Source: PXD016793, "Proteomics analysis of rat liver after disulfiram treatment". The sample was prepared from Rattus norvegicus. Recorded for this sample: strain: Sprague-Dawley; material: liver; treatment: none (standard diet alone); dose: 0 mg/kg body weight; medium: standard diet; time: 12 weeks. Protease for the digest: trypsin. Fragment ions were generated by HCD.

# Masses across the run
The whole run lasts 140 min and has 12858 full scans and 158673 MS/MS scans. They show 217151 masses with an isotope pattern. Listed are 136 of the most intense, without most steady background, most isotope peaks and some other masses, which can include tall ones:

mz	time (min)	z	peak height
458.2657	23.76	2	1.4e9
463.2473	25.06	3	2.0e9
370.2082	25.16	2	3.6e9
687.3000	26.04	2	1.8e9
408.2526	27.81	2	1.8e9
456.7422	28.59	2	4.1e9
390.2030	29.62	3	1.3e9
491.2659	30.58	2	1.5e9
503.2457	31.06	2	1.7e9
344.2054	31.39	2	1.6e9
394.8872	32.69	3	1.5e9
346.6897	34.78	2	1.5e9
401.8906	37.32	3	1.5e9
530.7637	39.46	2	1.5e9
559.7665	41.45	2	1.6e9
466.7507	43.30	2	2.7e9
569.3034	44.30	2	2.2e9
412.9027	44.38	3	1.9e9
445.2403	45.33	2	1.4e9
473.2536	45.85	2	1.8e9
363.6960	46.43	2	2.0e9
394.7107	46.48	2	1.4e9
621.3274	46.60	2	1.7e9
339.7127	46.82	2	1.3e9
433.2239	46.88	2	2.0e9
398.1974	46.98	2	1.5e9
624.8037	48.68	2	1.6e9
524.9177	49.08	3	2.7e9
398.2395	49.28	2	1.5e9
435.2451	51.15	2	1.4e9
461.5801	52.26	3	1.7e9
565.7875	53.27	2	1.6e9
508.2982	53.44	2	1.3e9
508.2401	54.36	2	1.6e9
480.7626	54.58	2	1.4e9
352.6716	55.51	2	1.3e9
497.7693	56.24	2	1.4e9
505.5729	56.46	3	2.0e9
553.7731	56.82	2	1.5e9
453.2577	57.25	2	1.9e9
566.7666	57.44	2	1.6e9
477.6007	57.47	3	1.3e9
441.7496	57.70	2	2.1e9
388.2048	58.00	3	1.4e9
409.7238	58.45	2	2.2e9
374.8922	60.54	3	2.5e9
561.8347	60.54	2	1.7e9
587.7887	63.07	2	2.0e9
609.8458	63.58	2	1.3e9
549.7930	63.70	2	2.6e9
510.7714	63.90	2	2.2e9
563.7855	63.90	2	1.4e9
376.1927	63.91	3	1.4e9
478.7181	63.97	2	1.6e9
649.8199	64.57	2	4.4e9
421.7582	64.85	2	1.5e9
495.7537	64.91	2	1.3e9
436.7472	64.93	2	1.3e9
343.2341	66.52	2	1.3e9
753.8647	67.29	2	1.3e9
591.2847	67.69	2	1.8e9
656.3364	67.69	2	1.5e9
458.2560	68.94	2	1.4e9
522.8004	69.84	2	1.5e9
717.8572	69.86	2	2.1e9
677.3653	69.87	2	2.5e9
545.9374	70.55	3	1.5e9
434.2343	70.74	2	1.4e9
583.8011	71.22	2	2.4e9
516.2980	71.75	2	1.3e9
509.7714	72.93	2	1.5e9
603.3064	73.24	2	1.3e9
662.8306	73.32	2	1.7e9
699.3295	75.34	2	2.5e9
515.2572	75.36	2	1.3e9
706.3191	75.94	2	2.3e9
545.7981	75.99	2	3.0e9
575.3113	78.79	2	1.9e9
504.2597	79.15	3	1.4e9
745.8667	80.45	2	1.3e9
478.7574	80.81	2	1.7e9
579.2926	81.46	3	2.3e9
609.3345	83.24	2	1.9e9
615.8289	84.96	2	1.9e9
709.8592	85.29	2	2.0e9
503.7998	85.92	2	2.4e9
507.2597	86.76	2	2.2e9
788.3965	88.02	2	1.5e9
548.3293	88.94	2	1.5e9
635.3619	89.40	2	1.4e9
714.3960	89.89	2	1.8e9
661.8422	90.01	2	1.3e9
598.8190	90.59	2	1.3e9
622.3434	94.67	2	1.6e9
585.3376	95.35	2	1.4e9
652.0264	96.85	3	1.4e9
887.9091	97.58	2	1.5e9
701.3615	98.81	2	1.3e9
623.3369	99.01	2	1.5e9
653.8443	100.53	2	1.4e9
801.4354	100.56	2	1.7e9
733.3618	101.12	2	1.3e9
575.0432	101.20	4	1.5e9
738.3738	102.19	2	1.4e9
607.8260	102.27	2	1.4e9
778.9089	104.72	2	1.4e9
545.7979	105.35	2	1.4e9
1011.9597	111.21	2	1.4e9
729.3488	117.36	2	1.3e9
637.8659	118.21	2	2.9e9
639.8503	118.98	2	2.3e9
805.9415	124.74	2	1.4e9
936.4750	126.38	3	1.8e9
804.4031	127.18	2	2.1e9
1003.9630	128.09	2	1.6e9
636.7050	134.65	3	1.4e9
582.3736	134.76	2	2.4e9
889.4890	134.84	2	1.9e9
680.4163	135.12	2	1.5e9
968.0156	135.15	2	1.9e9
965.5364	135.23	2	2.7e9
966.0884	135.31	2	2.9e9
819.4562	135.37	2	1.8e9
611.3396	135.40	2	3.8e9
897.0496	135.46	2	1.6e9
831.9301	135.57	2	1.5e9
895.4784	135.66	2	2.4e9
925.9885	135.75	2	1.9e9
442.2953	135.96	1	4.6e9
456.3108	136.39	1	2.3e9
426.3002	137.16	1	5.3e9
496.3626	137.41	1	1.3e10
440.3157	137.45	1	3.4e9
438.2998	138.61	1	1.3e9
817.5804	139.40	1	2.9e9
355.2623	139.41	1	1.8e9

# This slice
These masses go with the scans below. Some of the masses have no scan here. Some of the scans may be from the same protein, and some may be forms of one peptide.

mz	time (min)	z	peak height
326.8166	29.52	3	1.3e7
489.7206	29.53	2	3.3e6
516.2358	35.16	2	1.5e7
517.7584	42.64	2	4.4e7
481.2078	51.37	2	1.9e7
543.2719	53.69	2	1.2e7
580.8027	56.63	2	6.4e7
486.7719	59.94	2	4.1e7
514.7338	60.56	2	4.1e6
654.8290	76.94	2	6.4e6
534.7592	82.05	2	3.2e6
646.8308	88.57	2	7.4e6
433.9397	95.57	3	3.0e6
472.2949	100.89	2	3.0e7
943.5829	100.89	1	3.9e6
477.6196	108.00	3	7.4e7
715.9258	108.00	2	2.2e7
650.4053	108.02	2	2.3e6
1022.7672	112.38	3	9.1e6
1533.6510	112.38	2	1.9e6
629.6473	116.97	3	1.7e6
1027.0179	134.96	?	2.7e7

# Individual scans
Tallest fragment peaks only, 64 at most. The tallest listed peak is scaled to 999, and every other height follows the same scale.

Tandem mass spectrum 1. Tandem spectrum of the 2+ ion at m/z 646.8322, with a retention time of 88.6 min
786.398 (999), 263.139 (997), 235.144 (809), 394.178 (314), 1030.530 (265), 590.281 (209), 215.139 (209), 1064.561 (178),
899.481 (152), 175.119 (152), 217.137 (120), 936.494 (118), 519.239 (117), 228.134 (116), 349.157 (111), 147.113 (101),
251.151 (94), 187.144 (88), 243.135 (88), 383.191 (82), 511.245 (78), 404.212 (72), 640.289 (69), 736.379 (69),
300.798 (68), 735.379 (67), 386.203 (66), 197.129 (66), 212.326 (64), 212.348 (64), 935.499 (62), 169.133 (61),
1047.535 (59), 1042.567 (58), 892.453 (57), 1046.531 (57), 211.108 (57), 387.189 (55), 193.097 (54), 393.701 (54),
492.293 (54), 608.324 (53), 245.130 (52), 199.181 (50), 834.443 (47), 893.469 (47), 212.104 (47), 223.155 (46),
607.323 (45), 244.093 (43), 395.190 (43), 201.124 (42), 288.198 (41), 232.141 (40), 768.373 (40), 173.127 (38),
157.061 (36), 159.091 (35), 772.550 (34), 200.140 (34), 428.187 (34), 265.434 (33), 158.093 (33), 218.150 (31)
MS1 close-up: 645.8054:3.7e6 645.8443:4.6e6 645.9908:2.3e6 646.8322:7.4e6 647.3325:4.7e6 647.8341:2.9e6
Assigned peaks: 147.113 y(1) +K | 404.212 y(3) +QE | 519.239 y(4) +D | 590.281 y(5) +A | 786.398 y(7) +PV | 393.701 y(7)++ | 899.481 y(8) +L | 1030.530 y(9) +M | 263.139 b(2) +YV | 394.178 b(3) +M | 386.203 y(3)-H2O | 387.189 y(3)-NH3 | 245.130 b(2)-H2O | 235.144 a(2) | 169.133 int(PV-CO) | 197.129 int(PV) | 244.093 int(DQ) | 383.191 int(PVAD) | 640.289 int(PVADQE)
Suggested sequence: YVMLPVADQEK
Assignment confidence: confident
Likely also present: VQQTVQDLFGR (2+), giving 175.119 y(1) | 228.134 b(2) | 232.141 y(2) | 492.293 y(4) | 607.323 y(5) | 735.379 y(6) | 834.443 y(7)

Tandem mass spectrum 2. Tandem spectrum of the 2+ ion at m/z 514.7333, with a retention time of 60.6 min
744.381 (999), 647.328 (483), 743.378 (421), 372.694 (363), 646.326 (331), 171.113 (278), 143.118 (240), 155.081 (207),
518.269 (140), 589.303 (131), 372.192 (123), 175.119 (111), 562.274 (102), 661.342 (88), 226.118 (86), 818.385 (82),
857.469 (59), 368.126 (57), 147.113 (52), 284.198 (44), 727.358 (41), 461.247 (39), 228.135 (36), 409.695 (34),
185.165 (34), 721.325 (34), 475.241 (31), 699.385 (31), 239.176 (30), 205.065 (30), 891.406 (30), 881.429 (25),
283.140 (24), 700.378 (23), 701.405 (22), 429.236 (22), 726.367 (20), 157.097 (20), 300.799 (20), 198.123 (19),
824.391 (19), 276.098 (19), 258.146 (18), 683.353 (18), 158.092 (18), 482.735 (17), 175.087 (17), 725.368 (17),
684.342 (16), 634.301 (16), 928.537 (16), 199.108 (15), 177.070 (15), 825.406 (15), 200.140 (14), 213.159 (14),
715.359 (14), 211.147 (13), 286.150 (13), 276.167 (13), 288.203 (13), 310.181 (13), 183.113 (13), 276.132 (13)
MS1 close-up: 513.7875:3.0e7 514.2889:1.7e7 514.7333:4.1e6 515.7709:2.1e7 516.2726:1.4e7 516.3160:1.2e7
Assigned peaks: 175.119 y(1) +R | 475.241 y(4) +GWG | 562.274 y(5) +S | 661.342 y(6) +V | 881.429 y(8) +GY | 205.065 b(2) +M[+15.9949]G | 368.126 b(3) +Y | 158.092 y(1)-NH3 | 177.070 a(2) | 482.735 prec-CH4SO++
Suggested sequence: M[+15.9949]GYVSGWGR
Assignment confidence: probable

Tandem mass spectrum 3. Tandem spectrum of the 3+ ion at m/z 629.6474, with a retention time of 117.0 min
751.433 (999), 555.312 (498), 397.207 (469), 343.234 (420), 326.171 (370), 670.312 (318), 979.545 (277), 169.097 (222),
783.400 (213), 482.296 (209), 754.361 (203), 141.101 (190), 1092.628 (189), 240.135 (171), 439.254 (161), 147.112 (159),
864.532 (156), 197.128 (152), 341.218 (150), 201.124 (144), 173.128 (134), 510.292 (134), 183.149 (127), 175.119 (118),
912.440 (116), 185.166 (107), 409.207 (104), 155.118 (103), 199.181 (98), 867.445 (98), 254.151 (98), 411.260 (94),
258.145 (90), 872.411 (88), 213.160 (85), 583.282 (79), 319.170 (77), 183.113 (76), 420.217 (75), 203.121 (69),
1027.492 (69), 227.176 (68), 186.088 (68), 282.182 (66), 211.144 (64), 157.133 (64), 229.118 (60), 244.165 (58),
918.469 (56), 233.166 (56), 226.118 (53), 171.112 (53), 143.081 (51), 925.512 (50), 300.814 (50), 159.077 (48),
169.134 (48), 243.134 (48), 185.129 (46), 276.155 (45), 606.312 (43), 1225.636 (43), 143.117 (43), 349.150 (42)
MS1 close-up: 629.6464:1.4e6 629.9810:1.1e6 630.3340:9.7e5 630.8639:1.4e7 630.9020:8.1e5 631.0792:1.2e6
Assigned peaks: 175.119 y(1) +R | 319.170 y(3) +GS | 420.217 y(4) +T | 583.282 y(5) +Y | 670.312 y(6) +S | 783.400 y(7) +I | 912.440 y(8) +E | 1225.636 y(11) +ISL | 186.088 b(2) +GQ
Suggested sequence: GQNSFQISLEISYTGSR
Assignment confidence: probable

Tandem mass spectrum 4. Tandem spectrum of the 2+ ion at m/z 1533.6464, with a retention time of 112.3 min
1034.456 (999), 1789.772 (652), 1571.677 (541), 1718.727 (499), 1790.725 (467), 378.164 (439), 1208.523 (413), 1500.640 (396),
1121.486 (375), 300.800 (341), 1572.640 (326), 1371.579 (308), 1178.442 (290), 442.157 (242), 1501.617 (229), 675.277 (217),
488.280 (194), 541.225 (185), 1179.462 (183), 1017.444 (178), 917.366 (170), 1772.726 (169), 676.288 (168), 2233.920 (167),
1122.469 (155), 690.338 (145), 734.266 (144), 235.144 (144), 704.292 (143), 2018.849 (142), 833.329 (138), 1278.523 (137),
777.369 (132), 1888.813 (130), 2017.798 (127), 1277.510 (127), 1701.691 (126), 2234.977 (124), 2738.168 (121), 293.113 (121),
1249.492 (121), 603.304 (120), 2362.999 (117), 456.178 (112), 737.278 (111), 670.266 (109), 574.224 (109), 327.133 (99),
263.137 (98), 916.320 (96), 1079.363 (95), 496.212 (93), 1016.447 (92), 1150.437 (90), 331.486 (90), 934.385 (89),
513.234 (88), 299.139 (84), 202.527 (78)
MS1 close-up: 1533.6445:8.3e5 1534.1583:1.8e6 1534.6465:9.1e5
Assigned peaks: 488.280 y(4) | 603.304 y(5) +D | 690.338 y(6) +S | 777.369 y(7) +S | 1034.456 y(9) +PC[+57.0215] | 1121.486 y(10) +S | 1208.523 y(11) +S | 1371.579 y(12) +Y | 1500.640 y(13) +E | 1571.677 y(14) +A | 1718.727 y(15) +F | 1789.772 y(16) +A | 1888.813 y(17) +V | 2233.920 y(20) +TDE | 2362.999 y(21) +E | 263.137 b(2) +VY | 378.164 b(3) +D | 541.225 b(4) +Y | 704.292 b(5) +Y | 833.329 b(6) +E | 934.385 b(7) +T | 1178.442 b(9) +DE | 1277.510 b(10) +V | 1016.447 y(9)-H2O | 1017.444 y(9)-NH3 | 1701.691 y(15)-NH3 | 1772.726 y(16)-NH3 | 235.144 a(2) | 513.234 a(4) | 293.113 int(YE) | 299.139 int(YY-CO) | 327.133 int(YY) | 442.157 int(YDY) | 675.277 int(PC[+57.0215]SSDK) | 1278.523 b(10) M+1
Suggested sequence: VYDYYETDEVAFAEYSSPC[+57.0215]SSDKQNV
Assignment confidence: confident

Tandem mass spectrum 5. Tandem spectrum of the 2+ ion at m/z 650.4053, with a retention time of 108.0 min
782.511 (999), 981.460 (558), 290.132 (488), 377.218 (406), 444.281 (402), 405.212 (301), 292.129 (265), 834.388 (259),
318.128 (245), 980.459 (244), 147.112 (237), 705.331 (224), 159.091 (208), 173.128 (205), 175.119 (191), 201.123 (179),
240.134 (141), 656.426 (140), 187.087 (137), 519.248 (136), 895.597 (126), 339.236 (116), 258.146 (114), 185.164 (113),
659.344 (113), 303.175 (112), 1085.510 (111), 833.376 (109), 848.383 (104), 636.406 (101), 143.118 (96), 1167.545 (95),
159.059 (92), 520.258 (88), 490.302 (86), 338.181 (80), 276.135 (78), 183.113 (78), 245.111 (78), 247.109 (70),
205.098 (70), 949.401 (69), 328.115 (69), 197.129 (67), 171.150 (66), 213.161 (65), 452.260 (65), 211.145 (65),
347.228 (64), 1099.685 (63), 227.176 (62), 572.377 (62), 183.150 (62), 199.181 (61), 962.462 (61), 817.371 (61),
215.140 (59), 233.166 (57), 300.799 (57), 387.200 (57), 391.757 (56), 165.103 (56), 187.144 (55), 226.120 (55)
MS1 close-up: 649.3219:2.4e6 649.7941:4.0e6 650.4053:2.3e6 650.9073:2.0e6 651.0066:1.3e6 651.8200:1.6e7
Assigned peaks: 147.112 y(1) +K | 347.228 y(3) +TV | 444.281 y(4) +P | 572.377 y(5) +K | 782.511 y(7) +PL | 391.757 y(7)++ | 895.597 y(8) +I | 1099.685 y(10) +GF | 201.123 b(2) +LS | 258.146 b(3) +G | 405.212 b(4) +F | 183.113 b(2)-H2O | 240.134 b(3)-H2O | 387.200 b(4)-H2O | 173.128 a(2) | 377.218 a(4) | 292.129 int(SGF) | 339.236 int(PLK) | 636.406 int(PLKPTV)
Suggested sequence: LSGFIPLKPTVK
Assignment confidence: confident

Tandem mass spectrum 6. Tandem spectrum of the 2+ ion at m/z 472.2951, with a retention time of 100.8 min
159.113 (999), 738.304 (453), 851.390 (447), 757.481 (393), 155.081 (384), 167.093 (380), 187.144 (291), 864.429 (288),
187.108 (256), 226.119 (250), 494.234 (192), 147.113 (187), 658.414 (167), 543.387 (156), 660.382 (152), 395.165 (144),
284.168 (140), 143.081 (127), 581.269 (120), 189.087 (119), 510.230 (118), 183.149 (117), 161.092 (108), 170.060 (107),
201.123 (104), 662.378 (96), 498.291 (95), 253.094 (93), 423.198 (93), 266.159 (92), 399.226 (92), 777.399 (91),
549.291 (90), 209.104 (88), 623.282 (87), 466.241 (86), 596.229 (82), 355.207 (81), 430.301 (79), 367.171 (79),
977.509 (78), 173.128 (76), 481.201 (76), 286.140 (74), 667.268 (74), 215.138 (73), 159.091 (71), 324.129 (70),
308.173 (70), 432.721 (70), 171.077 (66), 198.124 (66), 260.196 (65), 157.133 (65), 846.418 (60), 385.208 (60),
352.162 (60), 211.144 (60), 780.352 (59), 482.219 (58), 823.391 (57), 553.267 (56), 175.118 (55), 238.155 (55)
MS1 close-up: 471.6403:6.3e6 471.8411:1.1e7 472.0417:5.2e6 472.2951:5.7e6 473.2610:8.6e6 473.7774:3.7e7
Assigned peaks: 147.113 y(1) +K | 260.196 y(2) +I | 430.301 y(4) +GL | 543.387 y(5) +I | 658.414 y(6) +D | 757.481 y(7) +V | 187.108 b(2) +SV | 159.113 a(2) | 286.140 int(DIG) | 385.208 int(VDIG) | 399.226 int(DIGL)
Suggested sequence: SVVDIGLIK
Assignment confidence: confident

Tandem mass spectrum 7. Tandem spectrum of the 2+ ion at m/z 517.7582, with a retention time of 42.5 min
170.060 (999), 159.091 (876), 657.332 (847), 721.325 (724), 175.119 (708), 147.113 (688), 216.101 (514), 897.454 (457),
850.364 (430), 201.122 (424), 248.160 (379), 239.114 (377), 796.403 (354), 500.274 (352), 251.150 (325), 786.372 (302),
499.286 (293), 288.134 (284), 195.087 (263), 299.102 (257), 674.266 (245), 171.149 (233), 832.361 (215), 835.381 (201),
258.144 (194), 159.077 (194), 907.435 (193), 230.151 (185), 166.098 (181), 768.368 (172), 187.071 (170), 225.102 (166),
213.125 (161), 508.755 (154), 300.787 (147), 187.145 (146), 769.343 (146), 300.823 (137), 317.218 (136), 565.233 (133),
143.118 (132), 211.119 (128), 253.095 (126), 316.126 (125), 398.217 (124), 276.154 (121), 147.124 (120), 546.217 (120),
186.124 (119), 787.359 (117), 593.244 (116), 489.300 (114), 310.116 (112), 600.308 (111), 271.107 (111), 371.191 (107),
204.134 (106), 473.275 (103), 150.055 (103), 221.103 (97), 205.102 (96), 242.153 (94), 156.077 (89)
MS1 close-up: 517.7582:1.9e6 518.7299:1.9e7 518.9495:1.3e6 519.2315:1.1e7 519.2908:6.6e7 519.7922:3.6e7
Assigned peaks: 147.113 y(1) +K | 248.160 y(2) +T | 489.300 y(5) +AGL | 796.403 y(7) +FC[+57.0215] | 897.454 y(8) +T | 239.114 b(2) +HT | 546.217 b(4) +FC[+57.0215] | 674.266 b(6) +AG | 787.359 b(7) +L | 230.151 y(2)-H2O | 201.122 y(4)-NH3++ | 221.103 b(2)-H2O | 769.343 b(7)-H2O | 211.119 a(2) | 508.755 prec-H2O++
Suggested sequence: HTFC[+57.0215]AGLTK
Assignment confidence: confident

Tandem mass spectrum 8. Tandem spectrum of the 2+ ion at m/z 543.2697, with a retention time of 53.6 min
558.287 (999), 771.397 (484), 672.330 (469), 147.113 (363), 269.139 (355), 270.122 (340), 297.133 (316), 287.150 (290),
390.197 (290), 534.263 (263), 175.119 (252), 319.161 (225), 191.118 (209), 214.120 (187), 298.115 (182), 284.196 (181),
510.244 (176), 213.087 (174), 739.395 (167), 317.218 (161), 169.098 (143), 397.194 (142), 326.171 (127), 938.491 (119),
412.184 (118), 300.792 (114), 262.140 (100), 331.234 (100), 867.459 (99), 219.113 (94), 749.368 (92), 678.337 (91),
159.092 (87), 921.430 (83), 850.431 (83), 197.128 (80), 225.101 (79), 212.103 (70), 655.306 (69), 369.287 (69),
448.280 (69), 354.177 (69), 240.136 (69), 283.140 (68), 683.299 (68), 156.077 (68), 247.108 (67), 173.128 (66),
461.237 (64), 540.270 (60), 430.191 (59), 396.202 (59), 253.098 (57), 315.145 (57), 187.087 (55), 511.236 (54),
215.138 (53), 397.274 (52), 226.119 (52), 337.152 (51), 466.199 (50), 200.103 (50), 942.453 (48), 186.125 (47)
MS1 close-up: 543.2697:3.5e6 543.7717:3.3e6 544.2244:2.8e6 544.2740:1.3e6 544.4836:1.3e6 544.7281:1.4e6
Assigned peaks: 147.113 y(1) +K | 262.140 y(2) +D | 319.161 y(3) +G | 390.197 y(4) +A | 461.237 y(5) +A | 558.287 y(6) +P | 672.330 y(7) +N | 771.397 y(8) +V | 315.145 b(2) +QW | 655.306 y(7)-NH3 | 297.133 b(2)-H2O | 298.115 b(2)-NH3 | 396.202 b(3)-H2O | 510.244 b(4)-H2O | 678.337 b(6)-H2O | 749.368 b(7)-H2O | 287.150 a(2) | 534.263 prec-H2O++ | 169.098 int(PA) | 186.125 int(VN-CO) | 200.103 int(AAG) | 212.103 int(NP) | 214.120 int(VN) | 240.136 int(PAA) | 283.140 int(NPA) | 354.177 int(NPAA) | 412.184 int(PAAGD) | 159.092 W immonium
Suggested sequence: QWVNPAAGDK
Assignment confidence: probable

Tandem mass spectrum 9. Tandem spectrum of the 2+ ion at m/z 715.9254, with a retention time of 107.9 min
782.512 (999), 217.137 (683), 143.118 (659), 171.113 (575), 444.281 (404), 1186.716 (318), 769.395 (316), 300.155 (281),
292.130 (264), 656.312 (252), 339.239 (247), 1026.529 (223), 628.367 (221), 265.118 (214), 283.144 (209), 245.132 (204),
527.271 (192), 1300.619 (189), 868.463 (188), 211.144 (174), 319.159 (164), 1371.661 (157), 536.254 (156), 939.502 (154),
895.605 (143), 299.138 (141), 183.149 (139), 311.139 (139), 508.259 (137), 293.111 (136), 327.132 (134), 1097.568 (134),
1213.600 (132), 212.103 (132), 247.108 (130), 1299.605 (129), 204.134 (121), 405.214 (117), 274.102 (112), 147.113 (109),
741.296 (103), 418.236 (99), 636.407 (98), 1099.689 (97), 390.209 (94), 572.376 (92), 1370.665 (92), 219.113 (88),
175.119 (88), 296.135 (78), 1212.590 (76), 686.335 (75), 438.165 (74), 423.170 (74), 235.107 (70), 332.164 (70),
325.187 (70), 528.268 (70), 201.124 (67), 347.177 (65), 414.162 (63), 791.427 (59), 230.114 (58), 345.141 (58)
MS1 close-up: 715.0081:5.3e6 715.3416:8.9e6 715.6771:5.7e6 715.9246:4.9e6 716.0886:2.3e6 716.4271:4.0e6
Compared with scan 5, this peptide measures about 131.04 Da heavier. The two peak together, so the shorter may have broken off the longer in the ion source. Shared peaks include scan 5's y(1), y(4), y(5), y(7), y(8) and y(10). Moved by the same mass: scan 5's b(2) to 332.164 (b(3) here), b(4) to 536.254 (b(5) here).
Assigned peaks: 147.113 y(1) +K | 444.281 y(4) +PTV | 572.376 y(5) +K | 782.512 y(7) +PL | 895.605 y(8) +I | 1099.689 y(10) +GF | 1186.716 y(11) +S | 245.132 b(2) +ML | 332.164 b(3) +S | 536.254 b(5) +GF | 217.137 a(2) | 508.259 a(5) | 292.130 int(SGF) | 339.239 int(PLK) | 405.214 int(LSGF) | 636.407 int(PLKPTV)
Suggested sequence: MLSGFIPLKPTVK
Assignment confidence: confident
Likely also present: AVEYYFASDASAVIEHTNR (3+), giving 171.113 b(2) | 175.119 y(1) | 300.155 b(3) | 390.209 y(3) | 527.271 y(4) | 656.312 y(5) | 769.395 y(6) | 868.463 y(7) | 939.502 y(8) | 1026.529 y(9) | 1097.568 y(10) | 1212.590 y(11) | 1370.665 y(13)

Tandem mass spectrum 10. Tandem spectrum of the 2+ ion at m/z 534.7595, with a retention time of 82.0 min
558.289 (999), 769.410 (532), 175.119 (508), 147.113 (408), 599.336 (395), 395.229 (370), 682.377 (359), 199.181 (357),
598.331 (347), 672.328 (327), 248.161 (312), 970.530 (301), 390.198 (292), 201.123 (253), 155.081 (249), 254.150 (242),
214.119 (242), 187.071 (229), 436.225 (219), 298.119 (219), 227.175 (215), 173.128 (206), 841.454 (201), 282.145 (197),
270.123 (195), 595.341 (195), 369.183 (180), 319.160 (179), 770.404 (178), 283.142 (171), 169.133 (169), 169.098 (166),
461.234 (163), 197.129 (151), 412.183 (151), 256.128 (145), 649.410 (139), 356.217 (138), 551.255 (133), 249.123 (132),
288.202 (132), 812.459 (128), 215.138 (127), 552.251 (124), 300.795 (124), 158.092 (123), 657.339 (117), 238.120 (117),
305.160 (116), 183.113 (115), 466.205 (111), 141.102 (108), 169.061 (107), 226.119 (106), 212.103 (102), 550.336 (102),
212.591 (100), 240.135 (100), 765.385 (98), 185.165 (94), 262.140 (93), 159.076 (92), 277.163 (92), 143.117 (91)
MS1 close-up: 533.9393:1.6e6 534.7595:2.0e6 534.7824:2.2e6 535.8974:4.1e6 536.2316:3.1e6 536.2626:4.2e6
Compared with scan 8, the neutral mass is about 17.02 Da lighter. Shared peaks include scan 8's y(1), y(2), y(3), y(4), y(5), y(6) and y(7). Shifted by that mass: that scan's b(2) to 298.119.
Assigned peaks: 147.113 y(1) +K | 262.140 y(2) +D | 319.160 y(3) +G | 390.198 y(4) +A | 461.234 y(5) +A | 558.289 y(6) +P | 672.328 y(7) +N | 298.119 b(2) +[-17.0265]-QW | 270.123 a(2) | 240.135 int(PAA) | 283.142 int(NPA) | 412.183 int(PAAGD)
Suggested sequence: [-17.0265]-QWVNPAAGDK
Assignment confidence: confident

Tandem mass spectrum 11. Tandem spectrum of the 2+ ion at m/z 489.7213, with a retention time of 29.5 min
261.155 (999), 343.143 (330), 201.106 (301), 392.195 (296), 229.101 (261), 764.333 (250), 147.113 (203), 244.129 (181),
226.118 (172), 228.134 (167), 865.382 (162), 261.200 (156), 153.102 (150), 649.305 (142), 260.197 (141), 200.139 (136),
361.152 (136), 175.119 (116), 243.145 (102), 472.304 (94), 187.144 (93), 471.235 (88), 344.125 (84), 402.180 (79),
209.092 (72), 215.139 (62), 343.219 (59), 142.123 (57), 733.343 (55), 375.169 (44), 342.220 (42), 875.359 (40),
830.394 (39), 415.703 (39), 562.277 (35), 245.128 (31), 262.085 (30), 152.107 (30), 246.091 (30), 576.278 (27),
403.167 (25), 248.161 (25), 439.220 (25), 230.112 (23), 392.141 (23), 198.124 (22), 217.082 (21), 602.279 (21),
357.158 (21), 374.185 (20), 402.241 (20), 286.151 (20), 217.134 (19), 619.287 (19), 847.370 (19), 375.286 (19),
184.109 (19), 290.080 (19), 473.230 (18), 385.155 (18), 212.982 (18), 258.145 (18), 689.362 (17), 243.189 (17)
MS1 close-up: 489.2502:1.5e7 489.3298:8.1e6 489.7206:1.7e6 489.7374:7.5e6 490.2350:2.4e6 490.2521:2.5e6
Assigned peaks: 147.113 y(1) +K | 439.220 y(3) +YE | 576.278 y(4) +H | 689.362 y(5) +L | 290.080 b(2) +C[+57.0215]E | 403.167 b(3) +L | 258.145 y(2)-H2O | 385.155 b(3)-H2O | 343.143 b(5)-H2O++ | 262.085 a(2) | 375.169 a(3)
Suggested sequence: C[+57.0215]ELHYEK
Assignment confidence: probable

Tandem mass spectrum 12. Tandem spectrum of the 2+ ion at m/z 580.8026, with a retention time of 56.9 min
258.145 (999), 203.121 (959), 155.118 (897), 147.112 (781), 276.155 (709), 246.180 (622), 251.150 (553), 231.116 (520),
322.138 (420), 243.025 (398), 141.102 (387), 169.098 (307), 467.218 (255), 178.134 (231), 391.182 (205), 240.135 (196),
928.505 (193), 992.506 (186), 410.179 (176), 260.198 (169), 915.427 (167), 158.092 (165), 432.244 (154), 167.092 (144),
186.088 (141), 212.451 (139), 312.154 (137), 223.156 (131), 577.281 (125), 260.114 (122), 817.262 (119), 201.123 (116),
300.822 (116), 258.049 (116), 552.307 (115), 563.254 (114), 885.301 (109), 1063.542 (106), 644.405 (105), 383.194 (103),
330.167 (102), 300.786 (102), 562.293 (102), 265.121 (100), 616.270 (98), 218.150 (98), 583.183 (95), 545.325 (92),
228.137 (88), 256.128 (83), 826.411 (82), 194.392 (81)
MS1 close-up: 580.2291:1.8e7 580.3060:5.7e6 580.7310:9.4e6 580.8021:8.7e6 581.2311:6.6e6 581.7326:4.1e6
Assigned peaks: 147.112 y(1) +K | 246.180 y(2) +V | 432.244 y(4) +AD | 545.325 y(5) +I | 644.405 y(6) +V | 992.506 y(9) +SNM[+15.9949] | 1063.542 y(10) +A | 169.098 b(2) +PA | 256.128 b(3) +S | 616.270 b(6) +NM[+15.9949]V | 915.427 b(9) +IAD | 928.505 y(9)-CH4SO | 141.102 a(2) | 228.137 a(3)
Suggested sequence: PASNM[+15.9949]VIADVK
Assignment confidence: confident

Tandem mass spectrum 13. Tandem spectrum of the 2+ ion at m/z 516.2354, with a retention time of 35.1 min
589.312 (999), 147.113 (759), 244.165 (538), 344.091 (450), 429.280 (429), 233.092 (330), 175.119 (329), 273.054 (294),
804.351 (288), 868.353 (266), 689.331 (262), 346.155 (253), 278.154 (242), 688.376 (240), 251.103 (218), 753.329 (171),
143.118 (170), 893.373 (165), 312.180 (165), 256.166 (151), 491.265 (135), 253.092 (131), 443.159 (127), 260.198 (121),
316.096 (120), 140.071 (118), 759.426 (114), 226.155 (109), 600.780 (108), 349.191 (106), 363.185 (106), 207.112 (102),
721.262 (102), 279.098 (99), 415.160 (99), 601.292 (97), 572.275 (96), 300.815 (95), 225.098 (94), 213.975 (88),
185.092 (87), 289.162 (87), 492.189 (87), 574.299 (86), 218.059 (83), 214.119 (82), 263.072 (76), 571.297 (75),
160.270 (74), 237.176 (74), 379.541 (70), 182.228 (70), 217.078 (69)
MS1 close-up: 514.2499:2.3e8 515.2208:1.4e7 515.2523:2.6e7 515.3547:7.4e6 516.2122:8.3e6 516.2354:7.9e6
Assigned peaks: 147.113 y(1) +K | 244.165 y(2) +P | 429.280 y(4) +GK | 589.312 y(5) +C[+57.0215] | 688.376 y(6) +V | 273.054 b(2) +C[+39.9949]E | 344.091 b(3) +A | 443.159 b(4) +V | 226.155 y(2)-H2O | 316.096 a(3) | 218.059 int(C[+57.0215]G) | 346.155 int(C[+57.0215]GK)
Suggested sequence: C[+39.9949]EAVC[+57.0215]GKPK
Assignment confidence: likely

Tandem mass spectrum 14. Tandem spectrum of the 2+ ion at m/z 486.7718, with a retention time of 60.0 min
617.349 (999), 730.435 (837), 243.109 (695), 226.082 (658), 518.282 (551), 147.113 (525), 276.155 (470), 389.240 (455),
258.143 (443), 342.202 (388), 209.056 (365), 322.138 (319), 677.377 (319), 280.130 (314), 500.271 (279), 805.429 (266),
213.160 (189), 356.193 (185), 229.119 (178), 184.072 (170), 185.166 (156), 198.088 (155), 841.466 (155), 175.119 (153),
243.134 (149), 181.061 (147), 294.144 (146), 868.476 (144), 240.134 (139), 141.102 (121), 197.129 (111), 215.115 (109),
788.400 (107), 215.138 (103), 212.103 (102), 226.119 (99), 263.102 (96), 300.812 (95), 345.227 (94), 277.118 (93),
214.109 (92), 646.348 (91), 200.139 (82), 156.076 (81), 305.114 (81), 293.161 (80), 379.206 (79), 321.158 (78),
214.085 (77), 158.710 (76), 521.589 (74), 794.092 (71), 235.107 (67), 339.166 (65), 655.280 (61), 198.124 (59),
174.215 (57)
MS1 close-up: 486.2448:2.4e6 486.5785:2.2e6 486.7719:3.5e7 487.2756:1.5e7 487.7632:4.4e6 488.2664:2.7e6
Assigned peaks: 147.113 y(1) +K | 276.155 y(2) +E | 389.240 y(3) +I | 518.282 y(4) +E | 617.349 y(5) +V | 730.435 y(6) +L | 243.109 b(2) +NQ | 356.193 b(3) +L | 258.143 y(2)-H2O | 500.271 y(4)-H2O | 841.466 y(7)-NH3 | 226.082 b(2)-NH3 | 339.166 b(3)-NH3 | 215.115 a(2) | 185.166 int(LV-CO) | 213.160 int(LV) | 215.138 int(EI-CO) | 229.119 int(VE) | 243.134 int(EI) | 342.202 int(LVE)
Suggested sequence: NQLVEIEK
Assignment confidence: confident

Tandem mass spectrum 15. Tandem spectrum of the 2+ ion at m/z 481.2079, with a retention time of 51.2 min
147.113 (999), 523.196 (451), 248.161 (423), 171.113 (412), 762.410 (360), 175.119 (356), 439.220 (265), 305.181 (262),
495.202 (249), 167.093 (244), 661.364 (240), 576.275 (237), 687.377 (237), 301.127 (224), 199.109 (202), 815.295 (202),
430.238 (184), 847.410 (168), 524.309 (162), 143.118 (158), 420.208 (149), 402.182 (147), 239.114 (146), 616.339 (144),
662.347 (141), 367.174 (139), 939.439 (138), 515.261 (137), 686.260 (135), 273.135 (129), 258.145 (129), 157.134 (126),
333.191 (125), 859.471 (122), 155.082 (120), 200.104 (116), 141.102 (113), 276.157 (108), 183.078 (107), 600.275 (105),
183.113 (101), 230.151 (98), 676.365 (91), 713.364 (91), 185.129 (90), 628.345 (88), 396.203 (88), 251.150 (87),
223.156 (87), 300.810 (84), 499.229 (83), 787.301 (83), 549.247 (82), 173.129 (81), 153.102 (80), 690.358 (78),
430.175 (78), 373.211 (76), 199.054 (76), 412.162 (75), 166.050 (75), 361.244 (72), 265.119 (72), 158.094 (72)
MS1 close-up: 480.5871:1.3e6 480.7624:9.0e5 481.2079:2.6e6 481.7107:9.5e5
Assigned peaks: 147.113 y(1) +K | 276.157 y(2) +E | 439.220 y(3) +Y | 576.275 y(4) +H | 523.196 b(4) | 686.260 b(5) +Y | 815.295 b(6) +E | 258.145 y(2)-H2O | 495.202 a(4)
Suggested sequence: C[+39.9949]ELHYEK
Assignment confidence: possible

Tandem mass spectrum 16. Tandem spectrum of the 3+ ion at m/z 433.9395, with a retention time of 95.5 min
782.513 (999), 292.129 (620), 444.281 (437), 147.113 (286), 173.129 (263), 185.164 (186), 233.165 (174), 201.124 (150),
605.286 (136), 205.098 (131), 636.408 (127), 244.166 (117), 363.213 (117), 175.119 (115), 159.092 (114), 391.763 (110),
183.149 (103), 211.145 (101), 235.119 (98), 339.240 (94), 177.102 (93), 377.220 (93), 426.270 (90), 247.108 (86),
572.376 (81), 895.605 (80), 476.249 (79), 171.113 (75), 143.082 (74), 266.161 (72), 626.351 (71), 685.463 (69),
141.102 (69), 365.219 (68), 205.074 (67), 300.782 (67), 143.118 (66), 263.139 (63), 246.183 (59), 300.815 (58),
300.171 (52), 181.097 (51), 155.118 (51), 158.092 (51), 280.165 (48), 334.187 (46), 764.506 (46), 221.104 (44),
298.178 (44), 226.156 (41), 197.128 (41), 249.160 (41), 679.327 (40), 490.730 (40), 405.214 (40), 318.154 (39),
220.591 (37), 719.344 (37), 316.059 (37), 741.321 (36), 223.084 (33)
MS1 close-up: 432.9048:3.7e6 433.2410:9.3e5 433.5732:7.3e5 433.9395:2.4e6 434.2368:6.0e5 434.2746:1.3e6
The same neutral mass as scan 5, in a different charge state, but 12 min earlier. The peaks in common include scan 5's b(2), b(4), y(1), y(4), y(5), y(7), y(7)++ and y(8).
Assigned peaks: 147.113 y(1) +K | 246.183 y(2) +V | 444.281 y(4) +PT | 572.376 y(5) +K | 685.463 y(6) +L | 782.513 y(7) +P | 391.763 y(7)++ | 895.605 y(8) +I | 201.124 b(2) +LS | 405.214 b(4) +GF | 426.270 y(4)-H2O | 764.506 y(7)-H2O | 173.129 a(2) | 377.220 a(4) | 280.165 int(PTV-H2O) | 292.129 int(SGF) | 298.178 int(PTV) | 339.240 int(PLK) | 636.408 int(PLKPTV)
Suggested sequence: LSGFIPLKPTVK
Assignment confidence: confident

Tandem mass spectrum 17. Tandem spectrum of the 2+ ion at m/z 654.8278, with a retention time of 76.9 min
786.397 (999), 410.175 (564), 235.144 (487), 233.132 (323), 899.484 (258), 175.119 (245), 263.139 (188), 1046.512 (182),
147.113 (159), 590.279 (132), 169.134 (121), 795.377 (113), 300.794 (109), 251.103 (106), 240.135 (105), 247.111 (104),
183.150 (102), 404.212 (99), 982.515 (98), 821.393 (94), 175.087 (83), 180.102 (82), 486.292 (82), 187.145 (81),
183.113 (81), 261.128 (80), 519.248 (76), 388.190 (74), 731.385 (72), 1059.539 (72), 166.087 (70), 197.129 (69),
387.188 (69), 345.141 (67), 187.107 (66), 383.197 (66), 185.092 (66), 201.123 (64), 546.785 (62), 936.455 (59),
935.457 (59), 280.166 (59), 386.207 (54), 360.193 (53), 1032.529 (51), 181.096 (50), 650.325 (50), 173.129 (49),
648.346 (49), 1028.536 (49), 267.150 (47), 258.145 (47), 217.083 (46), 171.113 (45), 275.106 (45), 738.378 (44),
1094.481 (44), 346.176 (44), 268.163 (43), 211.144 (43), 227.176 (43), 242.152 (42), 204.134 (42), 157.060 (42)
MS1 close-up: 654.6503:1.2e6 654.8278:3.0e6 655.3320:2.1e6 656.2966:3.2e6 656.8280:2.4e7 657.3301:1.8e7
Against scan 1, the neutral mass is about 15.99 Da heavier. Shared peaks include that scan's b(2), y(1), y(3), y(4), y(5), y(7) and y(8). Moved by the same mass: that scan's b(3) to 410.175, y(9) to 1046.512.
Assigned peaks: 147.113 y(1) +K | 404.212 y(3) +QE | 519.248 y(4) +D | 590.279 y(5) +A | 786.397 y(7) +PV | 899.484 y(8) +L | 1046.512 y(9) +M[+15.9949] | 263.139 b(2) +YV | 410.175 b(3) +M[+15.9949] | 258.145 y(2)-H2O | 386.207 y(3)-H2O | 387.188 y(3)-NH3 | 982.515 y(9)-CH4SO | 346.176 b(3)-CH4SO | 235.144 a(2) | 169.134 int(PV-CO) | 171.113 int(VA) | 183.150 int(LP-CO) | 197.129 int(PV) | 211.144 int(LP) | 233.132 int(M[+15.9949]L-CO) | 247.111 int(VM[+15.9949]) | 261.128 int(M[+15.9949]L) | 268.163 int(PVA) | 360.193 int(VM[+15.9949]L)
Suggested sequence: YVM[+15.9949]LPVADQEK
Assignment confidence: confident

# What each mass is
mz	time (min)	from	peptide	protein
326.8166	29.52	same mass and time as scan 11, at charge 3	C[+57.0215]ELHYEK	Hp
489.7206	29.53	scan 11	C[+57.0215]ELHYEK	Hp
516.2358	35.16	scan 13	C[+39.9949]EAVC[+57.0215]GKPK (uncertain)	Hp, if the peptide is right
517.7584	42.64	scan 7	HTFC[+57.0215]AGLTK	Hp
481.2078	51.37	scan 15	C[+39.9949]ELHYEK (only a guess)	Hp, if the peptide is right
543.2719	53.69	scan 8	QWVNPAAGDK	Hp
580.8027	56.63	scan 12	PASNM[+15.9949]VIADVK	Mug1 (or a close relative)
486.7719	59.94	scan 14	NQLVEIEK	Hp
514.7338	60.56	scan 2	M[+15.9949]GYVSGWGR	Hp
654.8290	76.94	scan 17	YVM[+15.9949]LPVADQEK	Hp
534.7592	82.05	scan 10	[-17.0265]-QWVNPAAGDK	Hp
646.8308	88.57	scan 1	YVMLPVADQEK	Hp
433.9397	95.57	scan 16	LSGFIPLKPTVK	Mug1 (or a close relative)
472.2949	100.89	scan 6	SVVDIGLIK	Hp
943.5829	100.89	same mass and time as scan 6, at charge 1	SVVDIGLIK	Hp
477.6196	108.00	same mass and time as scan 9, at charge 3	MLSGFIPLKPTVK	Mug1 (or a close relative)
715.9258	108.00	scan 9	MLSGFIPLKPTVK	Mug1 (or a close relative)
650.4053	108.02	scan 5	LSGFIPLKPTVK	Mug1 (or a close relative)
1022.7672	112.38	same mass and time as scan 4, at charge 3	VYDYYETDEVAFAEYSSPC[+57.0215]SSDKQNV	Mug1 (or a close relative)
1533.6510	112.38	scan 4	VYDYYETDEVAFAEYSSPC[+57.0215]SSDKQNV	Mug1 (or a close relative)
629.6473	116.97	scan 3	GQNSFQISLEISYTGSR	Mug1 (or a close relative)
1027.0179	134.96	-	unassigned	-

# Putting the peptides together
- Scans 1, 2, 6, 7, 8, 10, 11, 14 and 17: 7 peptides of Haptoglobin (Hp, P06866). These scans cover residues 73-82, 169-176, 184-192, 219-227, 239-256 and 278-286 of its 347 residues. Scans 13 and 15 may belong here too.
- Scans 3, 4, 5, 9, 12 and 16: 5 peptides of Murinoglobulin-1 (Mug1, Q03626). These scans cover residues 1370-1410 and 1462-1487 of its 1487 residues. Each could also come from a close relative.